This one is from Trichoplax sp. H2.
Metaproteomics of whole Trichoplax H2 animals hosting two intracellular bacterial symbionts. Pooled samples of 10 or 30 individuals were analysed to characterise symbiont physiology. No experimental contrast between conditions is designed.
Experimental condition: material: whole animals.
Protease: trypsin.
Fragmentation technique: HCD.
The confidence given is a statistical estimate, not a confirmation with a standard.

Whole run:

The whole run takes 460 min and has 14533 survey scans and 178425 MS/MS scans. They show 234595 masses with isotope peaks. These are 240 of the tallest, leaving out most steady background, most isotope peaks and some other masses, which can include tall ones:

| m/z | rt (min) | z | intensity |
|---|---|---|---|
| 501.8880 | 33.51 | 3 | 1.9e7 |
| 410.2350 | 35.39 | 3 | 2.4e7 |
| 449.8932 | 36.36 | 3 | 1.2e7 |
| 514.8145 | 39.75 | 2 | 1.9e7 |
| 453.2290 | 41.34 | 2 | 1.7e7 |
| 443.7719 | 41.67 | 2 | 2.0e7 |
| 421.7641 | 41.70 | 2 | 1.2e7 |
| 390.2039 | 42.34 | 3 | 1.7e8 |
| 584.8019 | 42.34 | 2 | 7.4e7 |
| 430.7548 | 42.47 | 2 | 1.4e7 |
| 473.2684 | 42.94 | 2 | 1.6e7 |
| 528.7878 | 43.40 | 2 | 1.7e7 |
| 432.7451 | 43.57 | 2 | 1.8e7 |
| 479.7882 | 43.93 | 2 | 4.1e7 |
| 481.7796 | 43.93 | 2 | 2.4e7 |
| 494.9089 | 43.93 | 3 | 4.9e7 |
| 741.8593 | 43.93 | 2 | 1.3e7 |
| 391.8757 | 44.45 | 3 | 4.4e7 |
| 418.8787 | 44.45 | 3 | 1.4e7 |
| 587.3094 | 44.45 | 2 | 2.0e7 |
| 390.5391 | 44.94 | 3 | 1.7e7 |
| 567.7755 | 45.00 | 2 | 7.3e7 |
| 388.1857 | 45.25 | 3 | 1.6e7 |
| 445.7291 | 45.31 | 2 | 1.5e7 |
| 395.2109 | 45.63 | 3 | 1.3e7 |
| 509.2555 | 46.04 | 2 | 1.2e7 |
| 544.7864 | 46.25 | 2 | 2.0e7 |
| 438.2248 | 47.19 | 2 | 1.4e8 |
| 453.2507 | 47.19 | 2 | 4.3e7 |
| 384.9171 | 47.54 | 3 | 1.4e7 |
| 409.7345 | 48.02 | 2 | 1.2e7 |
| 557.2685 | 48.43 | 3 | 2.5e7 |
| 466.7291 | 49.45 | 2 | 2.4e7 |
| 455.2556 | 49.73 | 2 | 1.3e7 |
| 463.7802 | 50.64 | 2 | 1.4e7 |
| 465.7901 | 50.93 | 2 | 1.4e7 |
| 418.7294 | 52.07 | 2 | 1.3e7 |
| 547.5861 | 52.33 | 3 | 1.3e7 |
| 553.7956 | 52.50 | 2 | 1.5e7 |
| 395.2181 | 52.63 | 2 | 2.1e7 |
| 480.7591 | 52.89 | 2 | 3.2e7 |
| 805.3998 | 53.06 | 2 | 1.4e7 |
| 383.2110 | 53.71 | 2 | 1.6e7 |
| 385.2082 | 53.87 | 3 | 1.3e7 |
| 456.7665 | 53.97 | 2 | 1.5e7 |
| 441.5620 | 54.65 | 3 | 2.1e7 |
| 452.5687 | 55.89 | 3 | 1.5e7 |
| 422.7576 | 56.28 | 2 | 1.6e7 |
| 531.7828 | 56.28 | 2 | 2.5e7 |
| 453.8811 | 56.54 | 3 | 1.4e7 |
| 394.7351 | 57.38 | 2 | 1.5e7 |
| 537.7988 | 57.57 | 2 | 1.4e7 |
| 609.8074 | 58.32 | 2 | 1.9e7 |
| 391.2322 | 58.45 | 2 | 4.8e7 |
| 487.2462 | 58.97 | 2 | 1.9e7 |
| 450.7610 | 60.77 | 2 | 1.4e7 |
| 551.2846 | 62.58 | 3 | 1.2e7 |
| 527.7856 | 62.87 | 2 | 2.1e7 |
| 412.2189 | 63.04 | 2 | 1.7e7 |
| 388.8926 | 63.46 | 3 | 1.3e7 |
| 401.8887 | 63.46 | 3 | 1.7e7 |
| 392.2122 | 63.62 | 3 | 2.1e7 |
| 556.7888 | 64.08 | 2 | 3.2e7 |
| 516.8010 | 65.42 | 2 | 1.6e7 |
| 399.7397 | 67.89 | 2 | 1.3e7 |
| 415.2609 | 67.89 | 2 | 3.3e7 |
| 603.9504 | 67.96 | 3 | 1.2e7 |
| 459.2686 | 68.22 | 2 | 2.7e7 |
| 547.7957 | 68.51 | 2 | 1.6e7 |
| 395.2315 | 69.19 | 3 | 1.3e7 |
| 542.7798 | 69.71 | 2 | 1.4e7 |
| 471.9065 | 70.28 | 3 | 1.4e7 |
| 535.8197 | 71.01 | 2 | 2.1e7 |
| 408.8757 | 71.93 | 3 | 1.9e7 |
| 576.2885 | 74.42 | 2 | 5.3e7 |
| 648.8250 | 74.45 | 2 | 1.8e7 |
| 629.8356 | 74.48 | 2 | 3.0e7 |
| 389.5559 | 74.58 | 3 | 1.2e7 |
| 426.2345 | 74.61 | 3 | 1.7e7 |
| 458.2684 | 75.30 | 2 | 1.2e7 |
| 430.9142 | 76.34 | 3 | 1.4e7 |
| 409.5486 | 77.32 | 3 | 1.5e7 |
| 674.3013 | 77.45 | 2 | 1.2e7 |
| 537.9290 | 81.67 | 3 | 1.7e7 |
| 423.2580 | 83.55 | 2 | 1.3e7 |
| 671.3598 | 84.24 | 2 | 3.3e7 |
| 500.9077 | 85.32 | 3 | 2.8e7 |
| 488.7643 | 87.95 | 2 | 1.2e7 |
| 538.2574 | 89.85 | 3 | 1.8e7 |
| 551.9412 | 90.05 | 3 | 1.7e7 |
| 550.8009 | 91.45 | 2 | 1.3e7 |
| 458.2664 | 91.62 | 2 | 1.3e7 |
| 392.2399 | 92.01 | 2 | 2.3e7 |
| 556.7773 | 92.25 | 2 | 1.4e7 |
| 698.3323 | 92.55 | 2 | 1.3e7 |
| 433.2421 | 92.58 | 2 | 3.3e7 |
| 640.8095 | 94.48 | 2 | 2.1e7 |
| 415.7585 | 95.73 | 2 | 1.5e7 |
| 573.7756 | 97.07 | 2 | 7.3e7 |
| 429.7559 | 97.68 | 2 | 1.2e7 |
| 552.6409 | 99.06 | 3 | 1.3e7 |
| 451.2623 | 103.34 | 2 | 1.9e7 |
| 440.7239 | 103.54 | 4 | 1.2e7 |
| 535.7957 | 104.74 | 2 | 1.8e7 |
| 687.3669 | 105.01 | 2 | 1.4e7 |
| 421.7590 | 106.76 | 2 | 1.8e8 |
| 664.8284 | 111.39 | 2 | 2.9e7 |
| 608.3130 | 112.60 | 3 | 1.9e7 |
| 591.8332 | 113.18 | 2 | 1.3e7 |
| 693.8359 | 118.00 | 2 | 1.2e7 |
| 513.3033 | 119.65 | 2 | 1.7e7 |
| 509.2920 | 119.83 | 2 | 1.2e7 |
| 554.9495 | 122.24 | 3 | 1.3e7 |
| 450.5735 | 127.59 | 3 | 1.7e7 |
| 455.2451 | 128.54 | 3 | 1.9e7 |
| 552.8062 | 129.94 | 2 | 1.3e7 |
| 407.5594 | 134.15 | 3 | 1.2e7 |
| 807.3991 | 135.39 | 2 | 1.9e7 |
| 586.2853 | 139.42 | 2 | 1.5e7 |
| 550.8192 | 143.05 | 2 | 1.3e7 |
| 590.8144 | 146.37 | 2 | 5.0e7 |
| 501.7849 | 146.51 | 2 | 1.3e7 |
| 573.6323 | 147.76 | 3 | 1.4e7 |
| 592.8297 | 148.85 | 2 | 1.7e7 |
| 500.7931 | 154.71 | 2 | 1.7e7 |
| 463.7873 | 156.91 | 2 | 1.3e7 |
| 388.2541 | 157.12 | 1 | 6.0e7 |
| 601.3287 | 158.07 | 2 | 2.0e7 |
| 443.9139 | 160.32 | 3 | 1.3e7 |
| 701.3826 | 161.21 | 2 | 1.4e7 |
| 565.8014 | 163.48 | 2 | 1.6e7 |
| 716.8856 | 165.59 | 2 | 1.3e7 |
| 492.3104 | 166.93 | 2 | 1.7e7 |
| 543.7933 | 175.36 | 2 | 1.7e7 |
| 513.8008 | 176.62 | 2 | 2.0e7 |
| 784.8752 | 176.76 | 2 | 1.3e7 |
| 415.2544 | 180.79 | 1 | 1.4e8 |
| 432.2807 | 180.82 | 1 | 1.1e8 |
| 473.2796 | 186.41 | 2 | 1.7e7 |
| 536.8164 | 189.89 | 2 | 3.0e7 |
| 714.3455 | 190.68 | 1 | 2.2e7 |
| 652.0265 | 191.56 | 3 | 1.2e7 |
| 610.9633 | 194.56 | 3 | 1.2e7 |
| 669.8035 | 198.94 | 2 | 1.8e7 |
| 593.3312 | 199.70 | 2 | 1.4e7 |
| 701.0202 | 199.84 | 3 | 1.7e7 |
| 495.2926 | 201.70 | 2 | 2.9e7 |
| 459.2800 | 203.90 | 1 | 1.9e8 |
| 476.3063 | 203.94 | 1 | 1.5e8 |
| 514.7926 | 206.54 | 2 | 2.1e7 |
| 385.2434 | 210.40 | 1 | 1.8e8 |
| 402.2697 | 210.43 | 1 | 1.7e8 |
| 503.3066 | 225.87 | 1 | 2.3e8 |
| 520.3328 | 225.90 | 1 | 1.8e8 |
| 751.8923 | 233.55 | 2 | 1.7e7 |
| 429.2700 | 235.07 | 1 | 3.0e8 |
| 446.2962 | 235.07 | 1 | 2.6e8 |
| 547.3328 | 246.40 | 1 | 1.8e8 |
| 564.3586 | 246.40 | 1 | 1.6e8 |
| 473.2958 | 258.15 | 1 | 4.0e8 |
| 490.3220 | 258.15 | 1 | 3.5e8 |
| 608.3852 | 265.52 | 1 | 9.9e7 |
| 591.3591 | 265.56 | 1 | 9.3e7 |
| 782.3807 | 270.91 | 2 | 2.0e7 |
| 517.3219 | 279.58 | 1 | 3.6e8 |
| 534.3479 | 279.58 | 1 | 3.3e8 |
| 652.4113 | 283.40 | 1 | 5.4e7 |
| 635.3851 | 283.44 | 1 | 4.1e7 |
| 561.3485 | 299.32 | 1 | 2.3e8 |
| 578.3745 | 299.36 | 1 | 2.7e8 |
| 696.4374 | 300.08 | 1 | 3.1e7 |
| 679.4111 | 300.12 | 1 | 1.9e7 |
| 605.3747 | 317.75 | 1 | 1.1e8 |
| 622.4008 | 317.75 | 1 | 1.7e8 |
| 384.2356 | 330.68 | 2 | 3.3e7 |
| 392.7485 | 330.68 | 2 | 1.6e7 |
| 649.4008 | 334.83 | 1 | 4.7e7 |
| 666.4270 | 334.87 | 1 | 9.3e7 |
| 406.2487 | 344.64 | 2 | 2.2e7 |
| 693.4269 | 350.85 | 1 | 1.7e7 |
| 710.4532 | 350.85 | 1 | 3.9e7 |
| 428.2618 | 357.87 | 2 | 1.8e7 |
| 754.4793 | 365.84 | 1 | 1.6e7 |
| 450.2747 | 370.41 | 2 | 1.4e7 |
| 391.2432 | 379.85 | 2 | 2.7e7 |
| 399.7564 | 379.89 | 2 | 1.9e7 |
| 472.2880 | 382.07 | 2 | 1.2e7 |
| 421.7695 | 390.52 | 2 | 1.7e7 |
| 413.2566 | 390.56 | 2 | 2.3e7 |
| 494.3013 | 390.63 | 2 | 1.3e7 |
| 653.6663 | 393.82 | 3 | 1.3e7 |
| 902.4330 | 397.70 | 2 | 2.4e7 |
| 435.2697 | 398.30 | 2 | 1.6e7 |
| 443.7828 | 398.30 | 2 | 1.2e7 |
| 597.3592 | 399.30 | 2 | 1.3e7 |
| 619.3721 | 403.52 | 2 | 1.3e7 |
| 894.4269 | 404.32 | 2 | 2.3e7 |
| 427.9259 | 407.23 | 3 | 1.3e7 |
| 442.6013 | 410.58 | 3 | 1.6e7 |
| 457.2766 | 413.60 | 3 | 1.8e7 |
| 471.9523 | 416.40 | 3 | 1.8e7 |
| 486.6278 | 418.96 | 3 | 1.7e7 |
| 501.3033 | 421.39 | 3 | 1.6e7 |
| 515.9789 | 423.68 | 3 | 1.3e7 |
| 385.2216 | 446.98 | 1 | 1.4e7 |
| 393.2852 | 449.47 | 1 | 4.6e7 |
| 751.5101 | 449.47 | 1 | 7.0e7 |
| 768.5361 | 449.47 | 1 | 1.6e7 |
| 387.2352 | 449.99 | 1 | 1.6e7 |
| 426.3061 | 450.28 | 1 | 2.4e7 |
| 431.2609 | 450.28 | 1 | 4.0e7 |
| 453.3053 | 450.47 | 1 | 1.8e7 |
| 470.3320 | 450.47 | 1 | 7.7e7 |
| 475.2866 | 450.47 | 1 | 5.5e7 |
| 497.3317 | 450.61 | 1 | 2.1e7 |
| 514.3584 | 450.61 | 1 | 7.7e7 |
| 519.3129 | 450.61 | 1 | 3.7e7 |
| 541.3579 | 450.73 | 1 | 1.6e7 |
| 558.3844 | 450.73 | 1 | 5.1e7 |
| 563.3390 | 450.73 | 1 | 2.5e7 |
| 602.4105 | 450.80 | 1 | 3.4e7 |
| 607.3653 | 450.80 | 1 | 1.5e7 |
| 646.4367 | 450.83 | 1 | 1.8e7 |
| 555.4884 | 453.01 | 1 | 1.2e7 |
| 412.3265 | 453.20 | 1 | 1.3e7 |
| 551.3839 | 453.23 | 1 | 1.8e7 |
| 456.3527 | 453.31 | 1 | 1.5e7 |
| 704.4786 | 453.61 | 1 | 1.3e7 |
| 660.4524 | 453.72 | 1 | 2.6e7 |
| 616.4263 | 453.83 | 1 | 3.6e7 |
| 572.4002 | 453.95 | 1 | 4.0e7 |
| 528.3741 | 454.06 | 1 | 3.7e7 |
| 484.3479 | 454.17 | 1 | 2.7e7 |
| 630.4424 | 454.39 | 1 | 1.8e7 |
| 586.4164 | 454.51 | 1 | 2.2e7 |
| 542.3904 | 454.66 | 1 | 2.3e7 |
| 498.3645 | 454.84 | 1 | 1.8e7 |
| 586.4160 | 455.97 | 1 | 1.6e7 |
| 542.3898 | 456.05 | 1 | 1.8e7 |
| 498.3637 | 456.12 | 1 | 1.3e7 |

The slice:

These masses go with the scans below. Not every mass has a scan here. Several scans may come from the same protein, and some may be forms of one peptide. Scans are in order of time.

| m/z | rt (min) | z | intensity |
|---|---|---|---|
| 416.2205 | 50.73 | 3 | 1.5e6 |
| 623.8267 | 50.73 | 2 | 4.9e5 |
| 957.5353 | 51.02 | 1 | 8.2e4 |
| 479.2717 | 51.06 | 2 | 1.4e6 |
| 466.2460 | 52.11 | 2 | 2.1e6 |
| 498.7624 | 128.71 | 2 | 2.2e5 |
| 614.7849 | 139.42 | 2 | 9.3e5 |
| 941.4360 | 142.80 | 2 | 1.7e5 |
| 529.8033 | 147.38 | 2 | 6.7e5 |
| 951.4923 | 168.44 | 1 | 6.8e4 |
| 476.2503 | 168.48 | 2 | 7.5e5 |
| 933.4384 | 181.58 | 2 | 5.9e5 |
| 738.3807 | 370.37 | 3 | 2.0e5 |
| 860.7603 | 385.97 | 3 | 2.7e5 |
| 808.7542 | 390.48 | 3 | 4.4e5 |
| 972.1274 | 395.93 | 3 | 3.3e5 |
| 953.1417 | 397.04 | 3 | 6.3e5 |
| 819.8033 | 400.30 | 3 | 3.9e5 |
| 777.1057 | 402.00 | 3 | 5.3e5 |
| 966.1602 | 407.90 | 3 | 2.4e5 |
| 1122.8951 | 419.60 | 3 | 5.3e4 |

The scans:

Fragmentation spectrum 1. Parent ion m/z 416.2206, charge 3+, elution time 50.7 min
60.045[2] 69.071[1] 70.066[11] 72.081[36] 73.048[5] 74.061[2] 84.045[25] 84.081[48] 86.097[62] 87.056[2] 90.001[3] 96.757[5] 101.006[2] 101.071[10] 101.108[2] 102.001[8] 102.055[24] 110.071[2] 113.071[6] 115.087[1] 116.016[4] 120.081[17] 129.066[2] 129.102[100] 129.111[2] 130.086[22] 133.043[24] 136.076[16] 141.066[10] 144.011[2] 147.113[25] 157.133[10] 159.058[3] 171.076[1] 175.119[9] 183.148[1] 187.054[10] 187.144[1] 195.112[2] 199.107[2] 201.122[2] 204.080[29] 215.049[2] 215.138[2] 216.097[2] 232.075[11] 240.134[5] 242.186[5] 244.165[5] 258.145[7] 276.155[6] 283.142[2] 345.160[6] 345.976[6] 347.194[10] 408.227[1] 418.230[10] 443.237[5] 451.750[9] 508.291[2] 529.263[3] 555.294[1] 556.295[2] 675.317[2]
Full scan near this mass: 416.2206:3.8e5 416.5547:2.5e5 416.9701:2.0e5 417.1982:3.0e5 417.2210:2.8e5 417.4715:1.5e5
Ions assigned: 72.081 immonium V | 74.061 y1^2 | 84.045 immonium E-H2O | 84.081 immonium K-NH3 | 86.097 immonium L/I | 101.071 immonium Q | 101.108 immonium K | 102.055 immonium E | 129.102 y1-H2O | 130.086 y1-NH3 | 133.043 a1 | 147.113 y1 | 204.080 a2 | 232.075 b2 | 242.186 internal IK | 258.145 y2-H2O | 276.155 y2 | 345.160 b3 | 347.194 y3 | 418.230 y4 | 443.237 y8-NH3^2 | 451.750 y8^2 | 508.291 y9^2 | 529.263 y5-NH3 | 555.294 b5-NH3
Call: C[+57.0215]AIKVEQAAEK
Conf.: 0.99
Other possibilities: none found
From: AP complex subunit beta (TRIADDRAFT_57237, B3RYW3, Trichoplax adhaerens)

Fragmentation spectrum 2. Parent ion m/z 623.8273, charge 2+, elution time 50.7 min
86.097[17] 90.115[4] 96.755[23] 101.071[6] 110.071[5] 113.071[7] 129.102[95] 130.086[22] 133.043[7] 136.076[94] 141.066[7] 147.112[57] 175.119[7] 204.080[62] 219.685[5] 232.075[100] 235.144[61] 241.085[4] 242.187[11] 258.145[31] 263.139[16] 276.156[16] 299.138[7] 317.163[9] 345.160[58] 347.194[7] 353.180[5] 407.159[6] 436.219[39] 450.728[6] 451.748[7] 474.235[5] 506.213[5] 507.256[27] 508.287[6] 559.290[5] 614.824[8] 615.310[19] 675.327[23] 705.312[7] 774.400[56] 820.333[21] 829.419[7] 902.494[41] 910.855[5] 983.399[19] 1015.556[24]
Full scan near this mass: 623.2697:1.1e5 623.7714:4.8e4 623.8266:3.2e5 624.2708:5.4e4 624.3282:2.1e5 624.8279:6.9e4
Same neutral mass as scan 1, in a different charge state and at about the same time. Recurring here: scan 1's b2, b3, y1, y2, y3, y8^2 and y9^2.
Ions assigned: 86.097 immonium L/I | 101.071 immonium Q | 129.102 y1-H2O | 130.086 y1-NH3 | 133.043 a1 | 147.112 y1 | 204.080 a2 | 232.075 b2 | 242.187 internal IK | 258.145 y2-H2O | 276.156 y2 | 317.163 a3 | 345.160 b3 | 347.194 y3 | 450.728 b8^2 | 451.748 y8^2 | 508.287 y9^2 | 614.824 parent-H2O^2 | 615.310 parent-NH3^2 | 675.327 y6 | 774.400 y7 | 829.419 b7 | 902.494 y8
Call: C[+57.0215]AIKVEQAAEK
Conf.: 0.99
Other possibilities: none found
From: AP complex subunit beta (TRIADDRAFT_57237, B3RYW3, Trichoplax adhaerens)

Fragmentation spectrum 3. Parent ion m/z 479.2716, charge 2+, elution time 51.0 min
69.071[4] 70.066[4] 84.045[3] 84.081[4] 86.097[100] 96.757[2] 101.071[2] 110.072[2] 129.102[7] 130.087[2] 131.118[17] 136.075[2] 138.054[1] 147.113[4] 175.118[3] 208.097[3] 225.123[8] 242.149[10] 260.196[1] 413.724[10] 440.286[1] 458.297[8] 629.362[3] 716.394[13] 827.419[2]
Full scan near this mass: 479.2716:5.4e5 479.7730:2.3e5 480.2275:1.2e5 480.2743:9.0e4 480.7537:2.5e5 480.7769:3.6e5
Ions assigned: 70.066 immonium P | 84.045 immonium Q-NH3 | 84.081 immonium K-NH3 | 86.097 immonium L/I | 101.071 immonium Q | 129.102 y1-H2O | 130.087 y1-NH3 | 147.113 y1 | 225.123 b2-NH3 | 242.149 b2 | 260.196 y2 | 413.724 y8-H2O^2 | 440.286 y4-H2O | 458.297 y4 | 629.362 y6 | 716.394 y7 | 827.419 y8-NH3
Call: IQSGNPTLK
Conf.: 0.99
Other possibilities: none found
From: AP complex subunit beta (TRIADDRAFT_57237, B3RYW3, Trichoplax adhaerens)

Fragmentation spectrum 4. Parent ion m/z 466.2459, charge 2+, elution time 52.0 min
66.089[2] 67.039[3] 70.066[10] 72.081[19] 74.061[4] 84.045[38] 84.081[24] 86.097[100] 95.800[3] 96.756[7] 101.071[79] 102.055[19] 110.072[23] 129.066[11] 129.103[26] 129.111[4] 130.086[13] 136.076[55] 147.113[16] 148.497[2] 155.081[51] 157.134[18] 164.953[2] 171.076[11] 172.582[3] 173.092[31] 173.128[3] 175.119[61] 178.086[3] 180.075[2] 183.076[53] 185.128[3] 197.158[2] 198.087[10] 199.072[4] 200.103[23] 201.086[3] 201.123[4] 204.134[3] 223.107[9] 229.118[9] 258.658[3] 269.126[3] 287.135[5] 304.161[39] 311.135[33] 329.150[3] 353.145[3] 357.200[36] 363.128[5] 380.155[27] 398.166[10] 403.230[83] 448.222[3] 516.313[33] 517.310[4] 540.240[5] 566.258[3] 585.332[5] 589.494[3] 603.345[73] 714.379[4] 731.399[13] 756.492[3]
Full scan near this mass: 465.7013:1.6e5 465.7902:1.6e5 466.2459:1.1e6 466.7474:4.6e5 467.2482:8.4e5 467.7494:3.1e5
Ions assigned: 72.081 immonium V | 84.045 immonium E-H2O | 86.097 immonium L/I | 101.071 immonium Q | 102.055 a1 | 173.092 a2 | 173.128 internal SI-CO | 175.119 y1 | 183.076 b2-H2O | 200.103 internal AQ | 201.086 b2 | 201.123 internal SI | 229.118 internal VE | 258.658 y4^2 | 287.135 y2-NH3 | 304.161 y2 | 311.135 b3-H2O | 357.200 y6-H2O^2 | 398.166 b4-H2O | 403.230 y3 | 516.313 y4 | 585.332 y5-H2O | 603.345 y5 | 714.379 y6-NH3 | 731.399 y6
Call: EAQSIVER
Conf.: 0.99
Other possibilities: none found
From: AP complex subunit beta (TRIADDRAFT_57237, B3RYW3, Trichoplax adhaerens)

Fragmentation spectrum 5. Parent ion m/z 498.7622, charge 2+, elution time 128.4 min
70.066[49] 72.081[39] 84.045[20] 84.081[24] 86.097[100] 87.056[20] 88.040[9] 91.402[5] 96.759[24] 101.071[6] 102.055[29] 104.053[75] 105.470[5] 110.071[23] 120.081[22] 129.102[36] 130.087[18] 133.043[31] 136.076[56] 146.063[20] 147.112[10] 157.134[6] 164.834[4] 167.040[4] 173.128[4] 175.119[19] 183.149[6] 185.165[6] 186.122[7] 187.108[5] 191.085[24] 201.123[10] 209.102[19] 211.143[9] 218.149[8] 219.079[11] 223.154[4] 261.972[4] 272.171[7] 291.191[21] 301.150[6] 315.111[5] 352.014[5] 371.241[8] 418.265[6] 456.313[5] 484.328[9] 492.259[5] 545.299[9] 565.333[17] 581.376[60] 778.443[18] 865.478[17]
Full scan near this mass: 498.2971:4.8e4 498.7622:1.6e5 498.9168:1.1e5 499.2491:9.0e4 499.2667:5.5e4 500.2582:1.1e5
Ions assigned: 72.081 immonium V | 84.081 immonium K-NH3 | 87.056 immonium N | 104.053 immonium M | 120.081 immonium F | 129.102 y1-H2O | 130.087 y1-NH3 | 147.112 y1 | 191.085 a2 | 201.123 y2-NH3 | 218.149 y2 | 219.079 b2 | 301.150 internal SNV | 315.111 b3-H2O | 418.265 y4 | 565.333 y5 | 778.443 y7 | 865.478 y8
Call: MSNVFTVAK
Conf.: 0.99
Other possibilities: none found
From: AP complex subunit beta (TRIADDRAFT_57237, B3RYW3, Trichoplax adhaerens)

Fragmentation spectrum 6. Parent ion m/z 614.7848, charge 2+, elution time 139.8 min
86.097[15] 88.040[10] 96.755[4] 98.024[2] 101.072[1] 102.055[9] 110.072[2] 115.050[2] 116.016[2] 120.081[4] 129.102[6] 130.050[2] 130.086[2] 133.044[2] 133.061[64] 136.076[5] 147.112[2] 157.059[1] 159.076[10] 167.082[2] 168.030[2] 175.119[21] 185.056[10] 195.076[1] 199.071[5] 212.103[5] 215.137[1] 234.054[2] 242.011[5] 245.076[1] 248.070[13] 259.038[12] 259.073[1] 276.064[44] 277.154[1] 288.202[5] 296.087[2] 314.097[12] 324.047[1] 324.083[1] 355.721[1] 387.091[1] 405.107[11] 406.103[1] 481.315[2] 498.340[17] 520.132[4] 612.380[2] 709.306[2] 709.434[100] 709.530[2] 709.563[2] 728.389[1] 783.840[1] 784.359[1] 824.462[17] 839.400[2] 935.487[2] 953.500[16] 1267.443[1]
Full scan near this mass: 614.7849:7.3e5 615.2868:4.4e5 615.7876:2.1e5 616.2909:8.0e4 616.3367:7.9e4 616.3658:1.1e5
Ions assigned: 86.097 immonium L/I | 88.040 a1 | 102.055 immonium E | 133.044 immonium C(cam) | 175.119 y1 | 212.103 internal PN | 245.076 internal ED | 248.070 a2 | 276.064 b2 | 288.202 y2 | 405.107 b3 | 481.315 y4-NH3 | 498.340 y4 | 520.132 b4 | 612.380 y5 | 709.434 y6 | 824.462 y7 | 935.487 y8-H2O | 953.500 y8
Call: DC[+57.0215]EDPNPLIR
Conf.: 0.99
Other possibilities: none found
From: AP complex subunit beta (TRIADDRAFT_57237, B3RYW3, Trichoplax adhaerens)

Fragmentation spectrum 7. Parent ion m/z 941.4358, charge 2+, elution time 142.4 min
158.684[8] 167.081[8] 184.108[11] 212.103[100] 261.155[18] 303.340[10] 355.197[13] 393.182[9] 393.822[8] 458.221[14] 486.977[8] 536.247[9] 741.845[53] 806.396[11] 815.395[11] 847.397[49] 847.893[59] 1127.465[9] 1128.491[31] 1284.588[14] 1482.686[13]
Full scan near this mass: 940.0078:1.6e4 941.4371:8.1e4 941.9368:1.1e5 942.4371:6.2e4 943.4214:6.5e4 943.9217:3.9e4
Ions assigned: 261.155 y2 | 355.197 internal PTGV | 741.845 y14^2 | 815.395 y16-CH4SO^2 | 847.397 y16^2 | 847.893 y16^2 iso1 | 1128.491 y10 | 1284.588 y12 | 1482.686 y14
Call: TSPNPTGVFDM[+15.9949]NSGTVNK
Conf.: 0.90
Other possibilities: none found
From: AP complex subunit beta (TRIADDRAFT_57237, B3RYW3, Trichoplax adhaerens)

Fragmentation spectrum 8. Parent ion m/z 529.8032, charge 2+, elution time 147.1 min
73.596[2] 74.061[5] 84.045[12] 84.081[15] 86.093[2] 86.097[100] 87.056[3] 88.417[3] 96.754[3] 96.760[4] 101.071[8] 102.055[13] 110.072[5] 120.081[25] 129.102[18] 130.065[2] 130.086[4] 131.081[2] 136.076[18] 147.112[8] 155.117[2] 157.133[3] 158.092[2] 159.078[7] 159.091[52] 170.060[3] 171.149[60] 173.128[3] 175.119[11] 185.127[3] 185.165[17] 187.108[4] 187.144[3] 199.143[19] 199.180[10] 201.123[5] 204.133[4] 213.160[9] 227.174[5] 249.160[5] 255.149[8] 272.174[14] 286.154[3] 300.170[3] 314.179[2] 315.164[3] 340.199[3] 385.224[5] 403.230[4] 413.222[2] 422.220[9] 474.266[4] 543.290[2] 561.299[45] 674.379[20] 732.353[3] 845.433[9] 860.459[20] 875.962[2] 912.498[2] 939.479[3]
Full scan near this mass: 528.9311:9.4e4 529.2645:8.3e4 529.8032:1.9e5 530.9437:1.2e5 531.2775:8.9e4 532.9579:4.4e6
Ions assigned: 84.045 immonium Q-NH3 | 84.081 immonium K-NH3 | 86.097 immonium L/I | 101.071 immonium Q | 129.102 y1-H2O | 130.086 y1-NH3 | 131.081 internal SA-CO | 147.112 y1 | 159.078 internal SA | 159.091 immonium W | 171.149 a2 | 173.128 internal LS-CO | 187.108 y2-NH3 | 199.143 b2 | 201.123 internal LS | 204.133 y2 | 272.174 internal WL-CO | 286.154 internal VW | 300.170 internal WL | 314.179 y3-H2O | 315.164 y3-NH3 | 385.224 b3 | 403.230 y4 | 422.220 y8-NH3^2 | 474.266 y5 | 543.290 y6-H2O | 561.299 y6 | 674.379 y7 | 860.459 y8 | 912.498 b9
Call: VVWLSAAQGK
Conf.: 0.99
Other possibilities: none found
From: AP complex subunit beta (TRIADDRAFT_57237, B3RYW3, Trichoplax adhaerens)

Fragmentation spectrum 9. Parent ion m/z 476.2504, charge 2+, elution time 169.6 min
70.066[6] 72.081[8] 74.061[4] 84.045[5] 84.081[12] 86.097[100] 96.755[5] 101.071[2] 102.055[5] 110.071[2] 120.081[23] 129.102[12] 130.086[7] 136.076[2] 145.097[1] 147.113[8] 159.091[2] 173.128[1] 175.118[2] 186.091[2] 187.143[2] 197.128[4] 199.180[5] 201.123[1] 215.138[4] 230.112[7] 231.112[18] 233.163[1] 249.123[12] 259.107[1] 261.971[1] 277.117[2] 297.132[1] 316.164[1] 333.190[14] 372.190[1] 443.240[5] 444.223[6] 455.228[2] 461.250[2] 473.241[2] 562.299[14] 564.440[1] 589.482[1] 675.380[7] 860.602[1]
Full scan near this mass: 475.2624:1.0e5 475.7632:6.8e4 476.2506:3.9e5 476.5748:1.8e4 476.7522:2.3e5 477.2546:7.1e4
Ions assigned: 74.061 immonium T | 84.045 immonium E-H2O | 84.081 immonium K-NH3 | 86.097 immonium L/I | 101.071 immonium Q | 102.055 a1 | 120.081 immonium F | 129.102 y1-H2O | 130.086 y1-NH3 | 147.113 y1 | 159.091 immonium W | 187.143 internal LT-CO | 197.128 internal LT-H2O | 215.138 internal LT | 230.112 internal TQ | 249.123 a2 | 259.107 b2-H2O | 277.117 b2 | 316.164 y2-NH3 | 333.190 y2 | 372.190 b3-H2O | 443.240 y3-H2O | 444.223 y3-NH3 | 461.250 y3 | 473.241 b4-H2O | 562.299 y4 | 675.380 y5
Call: EFLTQWK
Conf.: 0.99
Other possibilities: none found
From: AP complex subunit beta (TRIADDRAFT_57237, B3RYW3, Trichoplax adhaerens)

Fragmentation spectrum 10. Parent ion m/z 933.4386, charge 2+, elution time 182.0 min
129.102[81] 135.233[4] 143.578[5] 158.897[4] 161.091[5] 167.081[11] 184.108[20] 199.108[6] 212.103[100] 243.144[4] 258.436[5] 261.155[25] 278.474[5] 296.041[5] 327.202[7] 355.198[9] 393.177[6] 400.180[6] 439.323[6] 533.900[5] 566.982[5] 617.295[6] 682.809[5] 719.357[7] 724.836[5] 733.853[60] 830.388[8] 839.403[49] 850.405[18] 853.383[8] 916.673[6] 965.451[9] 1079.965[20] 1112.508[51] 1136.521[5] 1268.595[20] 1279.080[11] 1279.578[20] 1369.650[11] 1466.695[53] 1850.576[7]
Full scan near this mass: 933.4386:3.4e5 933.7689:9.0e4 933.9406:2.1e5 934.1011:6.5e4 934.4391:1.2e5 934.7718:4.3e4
Against scan 7, this peptide measures about 15.99 Da lighter. Shared peaks include scan 7's y2. Moved by the same mass, divided by the ion's charge: scan 7's y10 to 1112.508, y12 to 1268.595, y14 to 1466.695, y14^2 to 733.853, y16^2 to 839.403.
Ions assigned: 129.102 y1-H2O | 161.091 a2 | 184.108 internal PN-CO | 199.108 internal PT | 212.103 internal PN | 243.144 y2-H2O | 261.155 y2 | 355.198 internal PTGV | 400.180 b4 | 617.295 internal PTGVFD | 719.357 y7 | 724.836 y14-H2O^2 | 733.853 y14^2 | 830.388 y16-H2O^2 | 839.403 y16^2 | 850.405 y8 | 965.451 y9 | 1112.508 y10 | 1268.595 y12 | 1369.650 y13 | 1466.695 y14
Call: TSPNPTGVFDMNSGTVNK
Conf.: 0.99
Other possibilities: none found
From: AP complex subunit beta (TRIADDRAFT_57237, B3RYW3, Trichoplax adhaerens)

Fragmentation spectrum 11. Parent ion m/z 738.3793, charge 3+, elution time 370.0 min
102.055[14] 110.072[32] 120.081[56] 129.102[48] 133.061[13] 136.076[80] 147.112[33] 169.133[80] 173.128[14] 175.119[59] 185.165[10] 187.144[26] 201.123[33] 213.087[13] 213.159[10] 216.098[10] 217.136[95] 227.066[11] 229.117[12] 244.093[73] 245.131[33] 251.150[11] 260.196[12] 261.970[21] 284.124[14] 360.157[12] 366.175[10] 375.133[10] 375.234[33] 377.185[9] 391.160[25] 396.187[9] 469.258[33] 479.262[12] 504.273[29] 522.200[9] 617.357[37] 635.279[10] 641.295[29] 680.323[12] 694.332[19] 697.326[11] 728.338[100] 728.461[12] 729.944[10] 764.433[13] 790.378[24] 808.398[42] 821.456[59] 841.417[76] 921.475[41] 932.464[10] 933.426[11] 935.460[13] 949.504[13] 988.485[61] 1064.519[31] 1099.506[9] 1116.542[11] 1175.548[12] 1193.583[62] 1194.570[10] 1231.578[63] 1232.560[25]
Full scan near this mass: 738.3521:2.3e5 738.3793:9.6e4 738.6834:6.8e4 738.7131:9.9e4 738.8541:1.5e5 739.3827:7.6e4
Ions assigned: 102.055 immonium E | 110.072 immonium H | 120.081 immonium F | 175.119 y1 | 251.150 b2 | 366.175 b3 | 375.234 y3 | 396.187 b7-NH3^2 | 479.262 b4 | 504.273 y4 | 617.357 y5 | 680.323 b6 | 764.433 y6 | 790.378 b7-H2O | 808.398 b7 | 821.456 y7 | 921.475 b8 | 949.504 y8 | 1064.519 y9 | 1175.548 y10-H2O | 1193.583 y10
Call: LHDINSQLVEDQGFLESLR
Conf.: 0.99
Other possibilities: none found
From: AP complex subunit beta (TRIADDRAFT_57237, B3RYW3, Trichoplax adhaerens)

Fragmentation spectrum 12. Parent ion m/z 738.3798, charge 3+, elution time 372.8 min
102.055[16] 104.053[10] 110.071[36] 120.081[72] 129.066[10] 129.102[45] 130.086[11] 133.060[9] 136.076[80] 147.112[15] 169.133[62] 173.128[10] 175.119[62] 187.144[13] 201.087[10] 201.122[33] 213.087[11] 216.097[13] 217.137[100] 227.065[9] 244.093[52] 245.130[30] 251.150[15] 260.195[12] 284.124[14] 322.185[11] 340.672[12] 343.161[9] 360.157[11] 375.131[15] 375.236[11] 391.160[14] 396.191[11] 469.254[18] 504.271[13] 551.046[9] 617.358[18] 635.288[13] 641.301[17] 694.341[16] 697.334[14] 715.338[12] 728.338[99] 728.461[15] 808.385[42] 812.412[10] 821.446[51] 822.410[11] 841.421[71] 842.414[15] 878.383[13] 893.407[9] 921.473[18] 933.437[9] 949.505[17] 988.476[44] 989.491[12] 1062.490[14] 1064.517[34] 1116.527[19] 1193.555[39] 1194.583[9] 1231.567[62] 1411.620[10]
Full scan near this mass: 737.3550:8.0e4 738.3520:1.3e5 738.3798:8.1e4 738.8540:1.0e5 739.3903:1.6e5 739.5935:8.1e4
The same precursor as scan 11, but 3 min later. The peaks in common include scan 11's b8, y1, y3, y4, y5, y7, y8 and y9.
Ions assigned: 102.055 immonium E | 110.071 immonium H | 120.081 immonium F | 175.119 y1 | 251.150 b2 | 340.672 b6^2 | 343.161 internal DIN | 375.236 y3 | 396.191 b7-NH3^2 | 504.271 y4 | 617.358 y5 | 808.385 b7 | 821.446 y7 | 921.473 b8 | 949.505 y8 | 1064.517 y9 | 1193.555 y10
Call: LHDINSQLVEDQGFLESLR
Conf.: 0.99
Other possibilities: none found
From: AP complex subunit beta (TRIADDRAFT_57237, B3RYW3, Trichoplax adhaerens)
Looks chimeric with: IMDQFLSGDFFR, 2+, precursor 738.35. Ions: 245.130 b2 | 322.185 y2 | 360.157 b3 | 469.254 y3 | 641.301 y5 | 841.421 y7 | 1231.567 y10

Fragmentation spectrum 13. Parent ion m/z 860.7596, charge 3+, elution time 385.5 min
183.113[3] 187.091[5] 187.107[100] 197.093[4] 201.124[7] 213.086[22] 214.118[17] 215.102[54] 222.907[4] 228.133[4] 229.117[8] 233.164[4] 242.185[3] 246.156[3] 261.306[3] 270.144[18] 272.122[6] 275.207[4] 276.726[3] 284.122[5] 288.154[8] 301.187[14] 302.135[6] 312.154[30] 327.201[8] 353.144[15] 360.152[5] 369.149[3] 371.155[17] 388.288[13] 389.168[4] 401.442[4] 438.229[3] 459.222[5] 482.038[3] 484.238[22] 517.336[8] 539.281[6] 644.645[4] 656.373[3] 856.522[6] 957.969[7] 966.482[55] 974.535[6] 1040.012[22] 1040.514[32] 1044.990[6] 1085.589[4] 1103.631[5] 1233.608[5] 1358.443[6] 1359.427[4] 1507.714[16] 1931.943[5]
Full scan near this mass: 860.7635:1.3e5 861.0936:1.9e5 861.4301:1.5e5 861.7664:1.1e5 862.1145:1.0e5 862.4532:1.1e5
Ions assigned: 183.113 internal SL-H2O | 187.107 a2 | 197.093 b2-H2O | 201.124 internal SL | 213.086 internal PD | 215.102 b2 | 228.133 internal IN | 242.185 internal LK | 270.144 internal SSL-H2O | 275.207 y2 | 284.122 b3-H2O | 288.154 internal SSL | 302.135 b3 | 312.154 internal PDV | 327.201 internal VIN | 360.152 internal FPD | 371.155 b4-H2O | 388.288 y3 | 389.168 b4 | 459.222 internal FPDV | 484.238 b5-H2O | 517.336 y4 | 539.281 internal PDVIN | 957.969 y16-NH3^2 | 966.482 y16^2 | 974.535 y8 | 1040.012 y17^2 | 1040.514 y17^2 iso1 | 1085.589 y9-NH3 | 1507.714 y12 | 1931.943 y16
Call: DVSSLFPDVINC[+57.0215]MQTENLELKK
Conf.: 0.90
Other possibilities: none found
From: AP complex subunit beta (TRIADDRAFT_57237, B3RYW3, Trichoplax adhaerens)

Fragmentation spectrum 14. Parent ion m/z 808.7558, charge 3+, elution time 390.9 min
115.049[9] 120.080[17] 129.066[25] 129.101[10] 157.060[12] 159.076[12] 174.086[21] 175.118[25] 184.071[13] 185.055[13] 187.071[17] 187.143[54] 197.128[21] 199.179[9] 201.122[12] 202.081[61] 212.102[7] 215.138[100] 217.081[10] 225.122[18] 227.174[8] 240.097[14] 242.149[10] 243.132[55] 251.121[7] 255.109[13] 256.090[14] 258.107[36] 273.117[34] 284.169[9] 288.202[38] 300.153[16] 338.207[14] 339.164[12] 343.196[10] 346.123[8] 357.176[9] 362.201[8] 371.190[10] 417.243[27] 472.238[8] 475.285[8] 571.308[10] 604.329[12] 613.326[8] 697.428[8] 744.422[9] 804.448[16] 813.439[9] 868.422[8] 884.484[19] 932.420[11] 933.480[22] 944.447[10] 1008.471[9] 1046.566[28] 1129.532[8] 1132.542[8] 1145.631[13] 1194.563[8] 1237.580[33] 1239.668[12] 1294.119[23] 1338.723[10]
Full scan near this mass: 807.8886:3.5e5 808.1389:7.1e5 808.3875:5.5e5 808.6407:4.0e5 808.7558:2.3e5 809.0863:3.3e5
Ions assigned: 129.101 y1-H2O | 215.138 a2 | 225.122 b2-H2O | 242.149 internal AVA | 243.132 b2 | 284.169 y2 | 338.207 b3-H2O | 613.326 y5 | 813.439 y7 | 884.484 y8 | 1239.668 y12 | 1338.723 y13
Call: EILSDSNPMVVANAVASLSEIHK
Conf.: 0.90
Other possibilities: none found
From: AP complex subunit beta (TRIADDRAFT_57237, B3RYW3, Trichoplax adhaerens)
Looks chimeric with: TIEQVIESIELNTK, 2+, precursor 808.94. Ions: 362.201 y3 | 472.238 b4 | 475.285 y4 | 571.308 b5 | 604.329 y5 | 933.480 y8 | 1046.566 y9 | 1145.631 y10

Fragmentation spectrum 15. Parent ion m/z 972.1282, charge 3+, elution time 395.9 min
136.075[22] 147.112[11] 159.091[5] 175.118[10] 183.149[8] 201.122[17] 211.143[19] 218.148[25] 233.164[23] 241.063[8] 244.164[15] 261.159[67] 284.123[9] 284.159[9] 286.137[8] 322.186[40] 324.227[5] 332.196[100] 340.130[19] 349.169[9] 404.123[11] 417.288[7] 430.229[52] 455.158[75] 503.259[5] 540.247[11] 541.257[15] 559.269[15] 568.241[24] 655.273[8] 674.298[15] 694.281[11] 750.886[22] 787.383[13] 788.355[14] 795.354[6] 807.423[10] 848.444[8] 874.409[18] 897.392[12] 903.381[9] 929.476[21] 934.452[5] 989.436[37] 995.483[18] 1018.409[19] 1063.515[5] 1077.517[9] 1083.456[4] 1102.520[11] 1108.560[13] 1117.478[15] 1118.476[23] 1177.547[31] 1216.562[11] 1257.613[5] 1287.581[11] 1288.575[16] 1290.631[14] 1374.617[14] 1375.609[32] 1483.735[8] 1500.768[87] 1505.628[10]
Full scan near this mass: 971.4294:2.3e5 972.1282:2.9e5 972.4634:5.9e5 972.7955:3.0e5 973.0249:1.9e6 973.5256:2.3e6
Ions assigned: 136.075 immonium Y | 147.112 y1 | 201.122 y2-NH3 | 218.148 y2 | 284.123 internal PDA | 404.123 internal C[+57.0215]EN | 430.229 y4 | 503.259 b4 | 541.257 y5-H2O | 559.269 y5 | 674.298 y6 | 787.383 y7 | 874.409 y8 | 989.436 y9 | 995.483 b8 | 1102.520 y10 | 1108.560 b9 | 1216.562 y11 | 1375.609 b24-H2O^2 | 1505.628 y13
Call: YPNKYESIISTLC[+57.0215]ENLDSLDEPDAK
Conf.: 0.99
Other possibilities: none found
From: AP complex subunit beta (TRIADDRAFT_57237, B3RYW3, Trichoplax adhaerens)
Looks chimeric with: IFALPLINEFTQENAPK, 2+, precursor 973.02. Ions: 244.164 y2 | 261.159 b2 | 332.196 b3 | 934.452 y8 | 1177.547 y10 | 1290.631 y11 | 1500.768 y13

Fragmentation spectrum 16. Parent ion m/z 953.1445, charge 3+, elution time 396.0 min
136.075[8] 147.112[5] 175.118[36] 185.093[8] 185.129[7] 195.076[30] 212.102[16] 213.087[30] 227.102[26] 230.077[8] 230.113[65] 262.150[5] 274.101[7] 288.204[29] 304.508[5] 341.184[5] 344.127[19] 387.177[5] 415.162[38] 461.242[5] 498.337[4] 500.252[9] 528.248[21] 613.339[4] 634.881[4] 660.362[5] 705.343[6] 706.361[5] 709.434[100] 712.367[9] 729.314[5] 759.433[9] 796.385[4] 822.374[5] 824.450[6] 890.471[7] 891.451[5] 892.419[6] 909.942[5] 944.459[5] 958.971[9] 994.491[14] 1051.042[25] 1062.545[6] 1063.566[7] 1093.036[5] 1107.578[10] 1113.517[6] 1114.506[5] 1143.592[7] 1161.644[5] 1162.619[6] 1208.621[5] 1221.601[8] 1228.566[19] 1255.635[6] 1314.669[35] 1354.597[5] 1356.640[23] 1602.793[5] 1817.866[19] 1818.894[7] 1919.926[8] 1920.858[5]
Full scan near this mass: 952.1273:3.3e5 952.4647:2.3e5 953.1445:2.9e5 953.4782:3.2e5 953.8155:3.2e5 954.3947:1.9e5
Relative to scan 6, the neutral mass is about 1628.86 Da heavier. Recurring here: scan 6's y1, y2, y4, y6 and y7.
Ions assigned: 175.118 y1 | 185.129 internal AI | 212.102 b2-H2O | 213.087 b2-NH3 | 230.113 b2 | 288.204 y2 | 344.127 internal PDM | 415.162 internal PDMA | 498.337 y4 | 528.248 internal PDMAI | 709.434 y6 | 824.450 y7 | 944.459 b17-NH3^2 | 958.971 y16^2 | 994.491 y17^2 | 1051.042 y18^2 | 1107.578 y19^2 | 1113.517 y9 | 1114.506 b20-H2O^2 | 1208.621 y21^2 | 1228.566 y10 | 1255.635 b12 | 1314.669 y23^2 | 1356.640 y11 | 1602.793 y13 | 1817.866 y15
Call: TQPDMAILAVNTFVKDC[+57.0215]EDPNPLIR
Conf.: 0.99
Other possibilities: none found
From: AP complex subunit beta (TRIADDRAFT_57237, B3RYW3, Trichoplax adhaerens)

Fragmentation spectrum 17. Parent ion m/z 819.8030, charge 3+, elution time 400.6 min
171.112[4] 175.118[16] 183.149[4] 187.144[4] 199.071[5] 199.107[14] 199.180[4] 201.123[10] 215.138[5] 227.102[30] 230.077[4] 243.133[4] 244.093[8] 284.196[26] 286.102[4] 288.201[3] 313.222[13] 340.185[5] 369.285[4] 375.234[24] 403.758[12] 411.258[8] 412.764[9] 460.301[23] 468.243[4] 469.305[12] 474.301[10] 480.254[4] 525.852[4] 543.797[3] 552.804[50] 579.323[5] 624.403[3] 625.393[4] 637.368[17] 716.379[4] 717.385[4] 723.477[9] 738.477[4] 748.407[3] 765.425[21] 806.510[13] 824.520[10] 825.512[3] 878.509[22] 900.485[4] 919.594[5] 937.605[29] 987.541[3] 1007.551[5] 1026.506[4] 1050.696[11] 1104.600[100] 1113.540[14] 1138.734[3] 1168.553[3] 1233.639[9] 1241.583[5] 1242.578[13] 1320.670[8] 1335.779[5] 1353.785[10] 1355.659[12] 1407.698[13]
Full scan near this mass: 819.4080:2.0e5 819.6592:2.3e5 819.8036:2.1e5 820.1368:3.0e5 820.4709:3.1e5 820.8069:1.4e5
Ions assigned: 171.112 internal PT-CO | 175.118 y1 | 187.144 internal TL-CO | 199.107 internal PT | 201.123 internal VT | 215.138 internal TL | 227.102 internal EP | 243.133 internal EI | 288.201 y2 | 313.222 b3 | 340.185 internal PEI | 375.234 y3 | 403.758 b8-H2O^2 | 411.258 internal PTLV | 412.764 b8^2 | 460.301 b9-H2O^2 | 468.243 internal PEIQ | 469.305 b9^2 | 474.301 y4 | 525.852 b10^2 | 543.797 y9-H2O^2 | 552.804 y9^2 | 624.403 b6 | 625.393 internal PTLVTL | 637.368 y5 | 723.477 b7 | 748.407 y6-NH3 | 765.425 y6 | 806.510 b8-H2O | 824.520 b8 | 878.509 y7 | 919.594 b9-H2O | 937.605 b9 | 1007.551 y8 | 1050.696 b10 | 1104.600 y9 | 1233.639 y10 | 1320.670 y11 | 1335.779 b13-H2O | 1353.785 b13 | 1407.698 y12
Call: KLAPTLVTLLSSEPEIQYVSLR
Conf.: 0.99
Other possibilities: none found
From: AP complex subunit beta (TRIADDRAFT_57237, B3RYW3, Trichoplax adhaerens)

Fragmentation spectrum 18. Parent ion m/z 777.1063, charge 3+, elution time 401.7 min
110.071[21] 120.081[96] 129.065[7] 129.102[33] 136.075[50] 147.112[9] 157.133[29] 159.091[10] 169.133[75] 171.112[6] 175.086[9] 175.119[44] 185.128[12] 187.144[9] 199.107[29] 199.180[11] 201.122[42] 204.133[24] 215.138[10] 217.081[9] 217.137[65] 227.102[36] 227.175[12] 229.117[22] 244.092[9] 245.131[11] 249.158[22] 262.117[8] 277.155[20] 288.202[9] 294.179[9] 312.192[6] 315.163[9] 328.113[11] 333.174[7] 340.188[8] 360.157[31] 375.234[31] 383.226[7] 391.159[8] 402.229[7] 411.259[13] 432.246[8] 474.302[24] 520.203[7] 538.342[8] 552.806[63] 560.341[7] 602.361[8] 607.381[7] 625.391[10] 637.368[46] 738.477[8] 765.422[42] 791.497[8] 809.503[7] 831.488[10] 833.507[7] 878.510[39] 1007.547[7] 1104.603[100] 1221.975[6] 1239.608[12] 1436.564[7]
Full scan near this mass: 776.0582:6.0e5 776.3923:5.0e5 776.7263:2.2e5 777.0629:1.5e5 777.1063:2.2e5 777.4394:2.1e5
Relative to scan 17, this peptide measures about 128.09 Da lighter. Shared peaks include that scan's y3, y4, y5, y6, y7, y8, y9 and y9^2. Shifted by that mass: scan 17's b3 to 185.128 (b2 here), b9 to 809.503 (b8 here).
Ions assigned: 136.075 immonium Y | 157.133 a2 | 175.119 y1 | 185.128 b2 | 288.202 y2 | 294.179 internal PTL-H2O | 312.192 internal PTL | 340.188 internal PEI | 375.234 y3 | 383.226 b4 | 411.259 internal PTLV | 474.302 y4 | 552.806 y9^2 | 625.391 internal PTLVTL | 637.368 y5 | 765.422 y6 | 791.497 b8-H2O | 809.503 b8 | 878.510 y7 | 1007.547 y8 | 1104.603 y9
Call: LAPTLVTLLSSEPEIQYVSLR
Conf.: 0.99
Other possibilities: none found
From: AP complex subunit beta (TRIADDRAFT_57237, B3RYW3, Trichoplax adhaerens)

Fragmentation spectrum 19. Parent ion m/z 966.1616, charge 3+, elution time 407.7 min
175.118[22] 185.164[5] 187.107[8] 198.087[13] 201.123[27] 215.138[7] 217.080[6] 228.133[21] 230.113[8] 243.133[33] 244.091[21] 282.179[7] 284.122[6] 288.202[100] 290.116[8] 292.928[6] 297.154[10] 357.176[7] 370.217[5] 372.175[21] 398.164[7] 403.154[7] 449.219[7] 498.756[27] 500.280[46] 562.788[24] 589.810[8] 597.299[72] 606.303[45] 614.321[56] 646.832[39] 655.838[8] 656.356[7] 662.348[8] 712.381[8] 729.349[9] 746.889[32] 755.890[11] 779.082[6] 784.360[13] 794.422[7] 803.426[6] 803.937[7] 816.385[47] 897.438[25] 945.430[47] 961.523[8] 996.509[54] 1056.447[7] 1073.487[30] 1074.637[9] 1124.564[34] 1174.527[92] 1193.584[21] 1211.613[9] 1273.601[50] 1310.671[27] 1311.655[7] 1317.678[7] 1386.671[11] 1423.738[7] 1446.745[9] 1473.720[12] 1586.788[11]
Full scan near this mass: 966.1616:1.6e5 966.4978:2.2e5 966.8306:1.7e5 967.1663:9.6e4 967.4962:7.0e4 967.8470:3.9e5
Ions assigned: 175.118 y1 | 187.107 internal SV | 201.123 internal LS | 217.080 internal DT | 228.133 internal VQ | 230.113 internal TQ | 244.091 internal QD | 284.122 internal PAD | 288.202 y2 | 357.176 internal QDL | 449.219 b8^2 | 498.756 b9^2 | 500.280 y4 | 562.788 b10^2 | 597.299 y5-NH3 | 606.303 b11^2 | 614.321 y5 | 646.832 b12-H2O^2 | 655.838 b12^2 | 712.381 b13^2 | 729.349 y6 | 746.889 b14-H2O^2 | 755.890 b14^2 | 784.360 b7 | 803.426 b15-H2O^2 | 803.937 b15-NH3^2 | 816.385 y7 | 897.438 b8 | 945.430 y8 | 996.509 b9 | 1056.447 y9-NH3 | 1073.487 y9 | 1124.564 b10 | 1174.527 y10 | 1193.584 b11-H2O | 1211.613 b11 | 1273.601 y11 | 1310.671 b12 | 1386.671 y12 | 1423.738 b13 | 1473.720 y13 | 1586.788 y14
Call: RPADTQDLVQSVLSLVTQESDNPDLR
Conf.: 0.99
Other possibilities: none found
From: AP complex subunit beta (TRIADDRAFT_57237, B3RYW3, Trichoplax adhaerens)

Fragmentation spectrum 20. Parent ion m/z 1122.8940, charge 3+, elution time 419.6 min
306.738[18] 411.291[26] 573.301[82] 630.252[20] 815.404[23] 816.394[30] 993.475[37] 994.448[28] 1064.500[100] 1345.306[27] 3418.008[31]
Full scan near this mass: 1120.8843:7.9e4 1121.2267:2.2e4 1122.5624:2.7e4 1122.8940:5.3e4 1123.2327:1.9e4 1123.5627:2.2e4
Ions assigned: 573.301 y5 | 993.475 y8 | 1064.500 y9
Call: LLTALNEC[+57.0215]TEWGQIFILDAIAEYQPVSDR selected as M+1
Conf.: 0.55
Other possibilities: none found
From: AP complex subunit beta (TRIADDRAFT_57237, B3RYW3, Trichoplax adhaerens), if the peptide is right

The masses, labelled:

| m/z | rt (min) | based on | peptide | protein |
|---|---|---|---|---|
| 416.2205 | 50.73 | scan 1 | C[+57.0215]AIKVEQAAEK | AP complex subunit beta (B3RYW3) |
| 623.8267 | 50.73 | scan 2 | C[+57.0215]AIKVEQAAEK | AP complex subunit beta (B3RYW3) |
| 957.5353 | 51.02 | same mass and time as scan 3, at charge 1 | IQSGNPTLK | AP complex subunit beta (B3RYW3) |
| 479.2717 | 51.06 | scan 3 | IQSGNPTLK | AP complex subunit beta (B3RYW3) |
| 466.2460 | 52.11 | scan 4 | EAQSIVER | AP complex subunit beta (B3RYW3) |
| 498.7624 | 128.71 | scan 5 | MSNVFTVAK | AP complex subunit beta (B3RYW3) |
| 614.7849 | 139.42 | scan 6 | DC[+57.0215]EDPNPLIR | AP complex subunit beta (B3RYW3) |
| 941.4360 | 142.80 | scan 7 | TSPNPTGVFDM[+15.9949]NSGTVNK | AP complex subunit beta (B3RYW3) |
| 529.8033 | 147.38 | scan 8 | VVWLSAAQGK | AP complex subunit beta (B3RYW3) |
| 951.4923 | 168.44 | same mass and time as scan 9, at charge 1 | EFLTQWK | AP complex subunit beta (B3RYW3) |
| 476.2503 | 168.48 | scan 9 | EFLTQWK | AP complex subunit beta (B3RYW3) |
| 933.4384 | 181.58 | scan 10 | TSPNPTGVFDMNSGTVNK | AP complex subunit beta (B3RYW3) |
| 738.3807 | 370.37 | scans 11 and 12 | LHDINSQLVEDQGFLESLR | AP complex subunit beta (B3RYW3) |
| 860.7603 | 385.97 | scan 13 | DVSSLFPDVINC[+57.0215]MQTENLELKK | AP complex subunit beta (B3RYW3) |
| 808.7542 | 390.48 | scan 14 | EILSDSNPMVVANAVASLSEIHK | AP complex subunit beta (B3RYW3) |
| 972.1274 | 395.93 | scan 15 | YPNKYESIISTLC[+57.0215]ENLDSLDEPDAK | AP complex subunit beta (B3RYW3) |
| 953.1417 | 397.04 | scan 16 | TQPDMAILAVNTFVKDC[+57.0215]EDPNPLIR | AP complex subunit beta (B3RYW3) |
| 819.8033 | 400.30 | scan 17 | KLAPTLVTLLSSEPEIQYVSLR | AP complex subunit beta (B3RYW3) |
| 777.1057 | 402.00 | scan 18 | LAPTLVTLLSSEPEIQYVSLR | AP complex subunit beta (B3RYW3) |
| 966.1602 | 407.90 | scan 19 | RPADTQDLVQSVLSLVTQESDNPDLR | AP complex subunit beta (B3RYW3) |
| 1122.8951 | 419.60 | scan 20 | LLTALNEC[+57.0215]TEWGQIFILDAIAEYQPVSDR selected as M+1 (uncertain) | AP complex subunit beta (B3RYW3), if the peptide is right |

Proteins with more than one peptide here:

- Scans 1, 2, 3, 4, 5, 6, 7, 8, 9, 10, 11, 12, 13, 14, 15, 16, 17, 18 and 19: 16 peptides of AP complex subunit beta (TRIADDRAFT_57237, B3RYW3, Trichoplax adhaerens). These scans cover residues 43-64, 76-100, 145-204, 234-241, 280-301, 377-387, 418-442, 492-517, 711-720, 835-841, 869-877 and 904-912 of its 936 residues. Scan 20 may belong here too.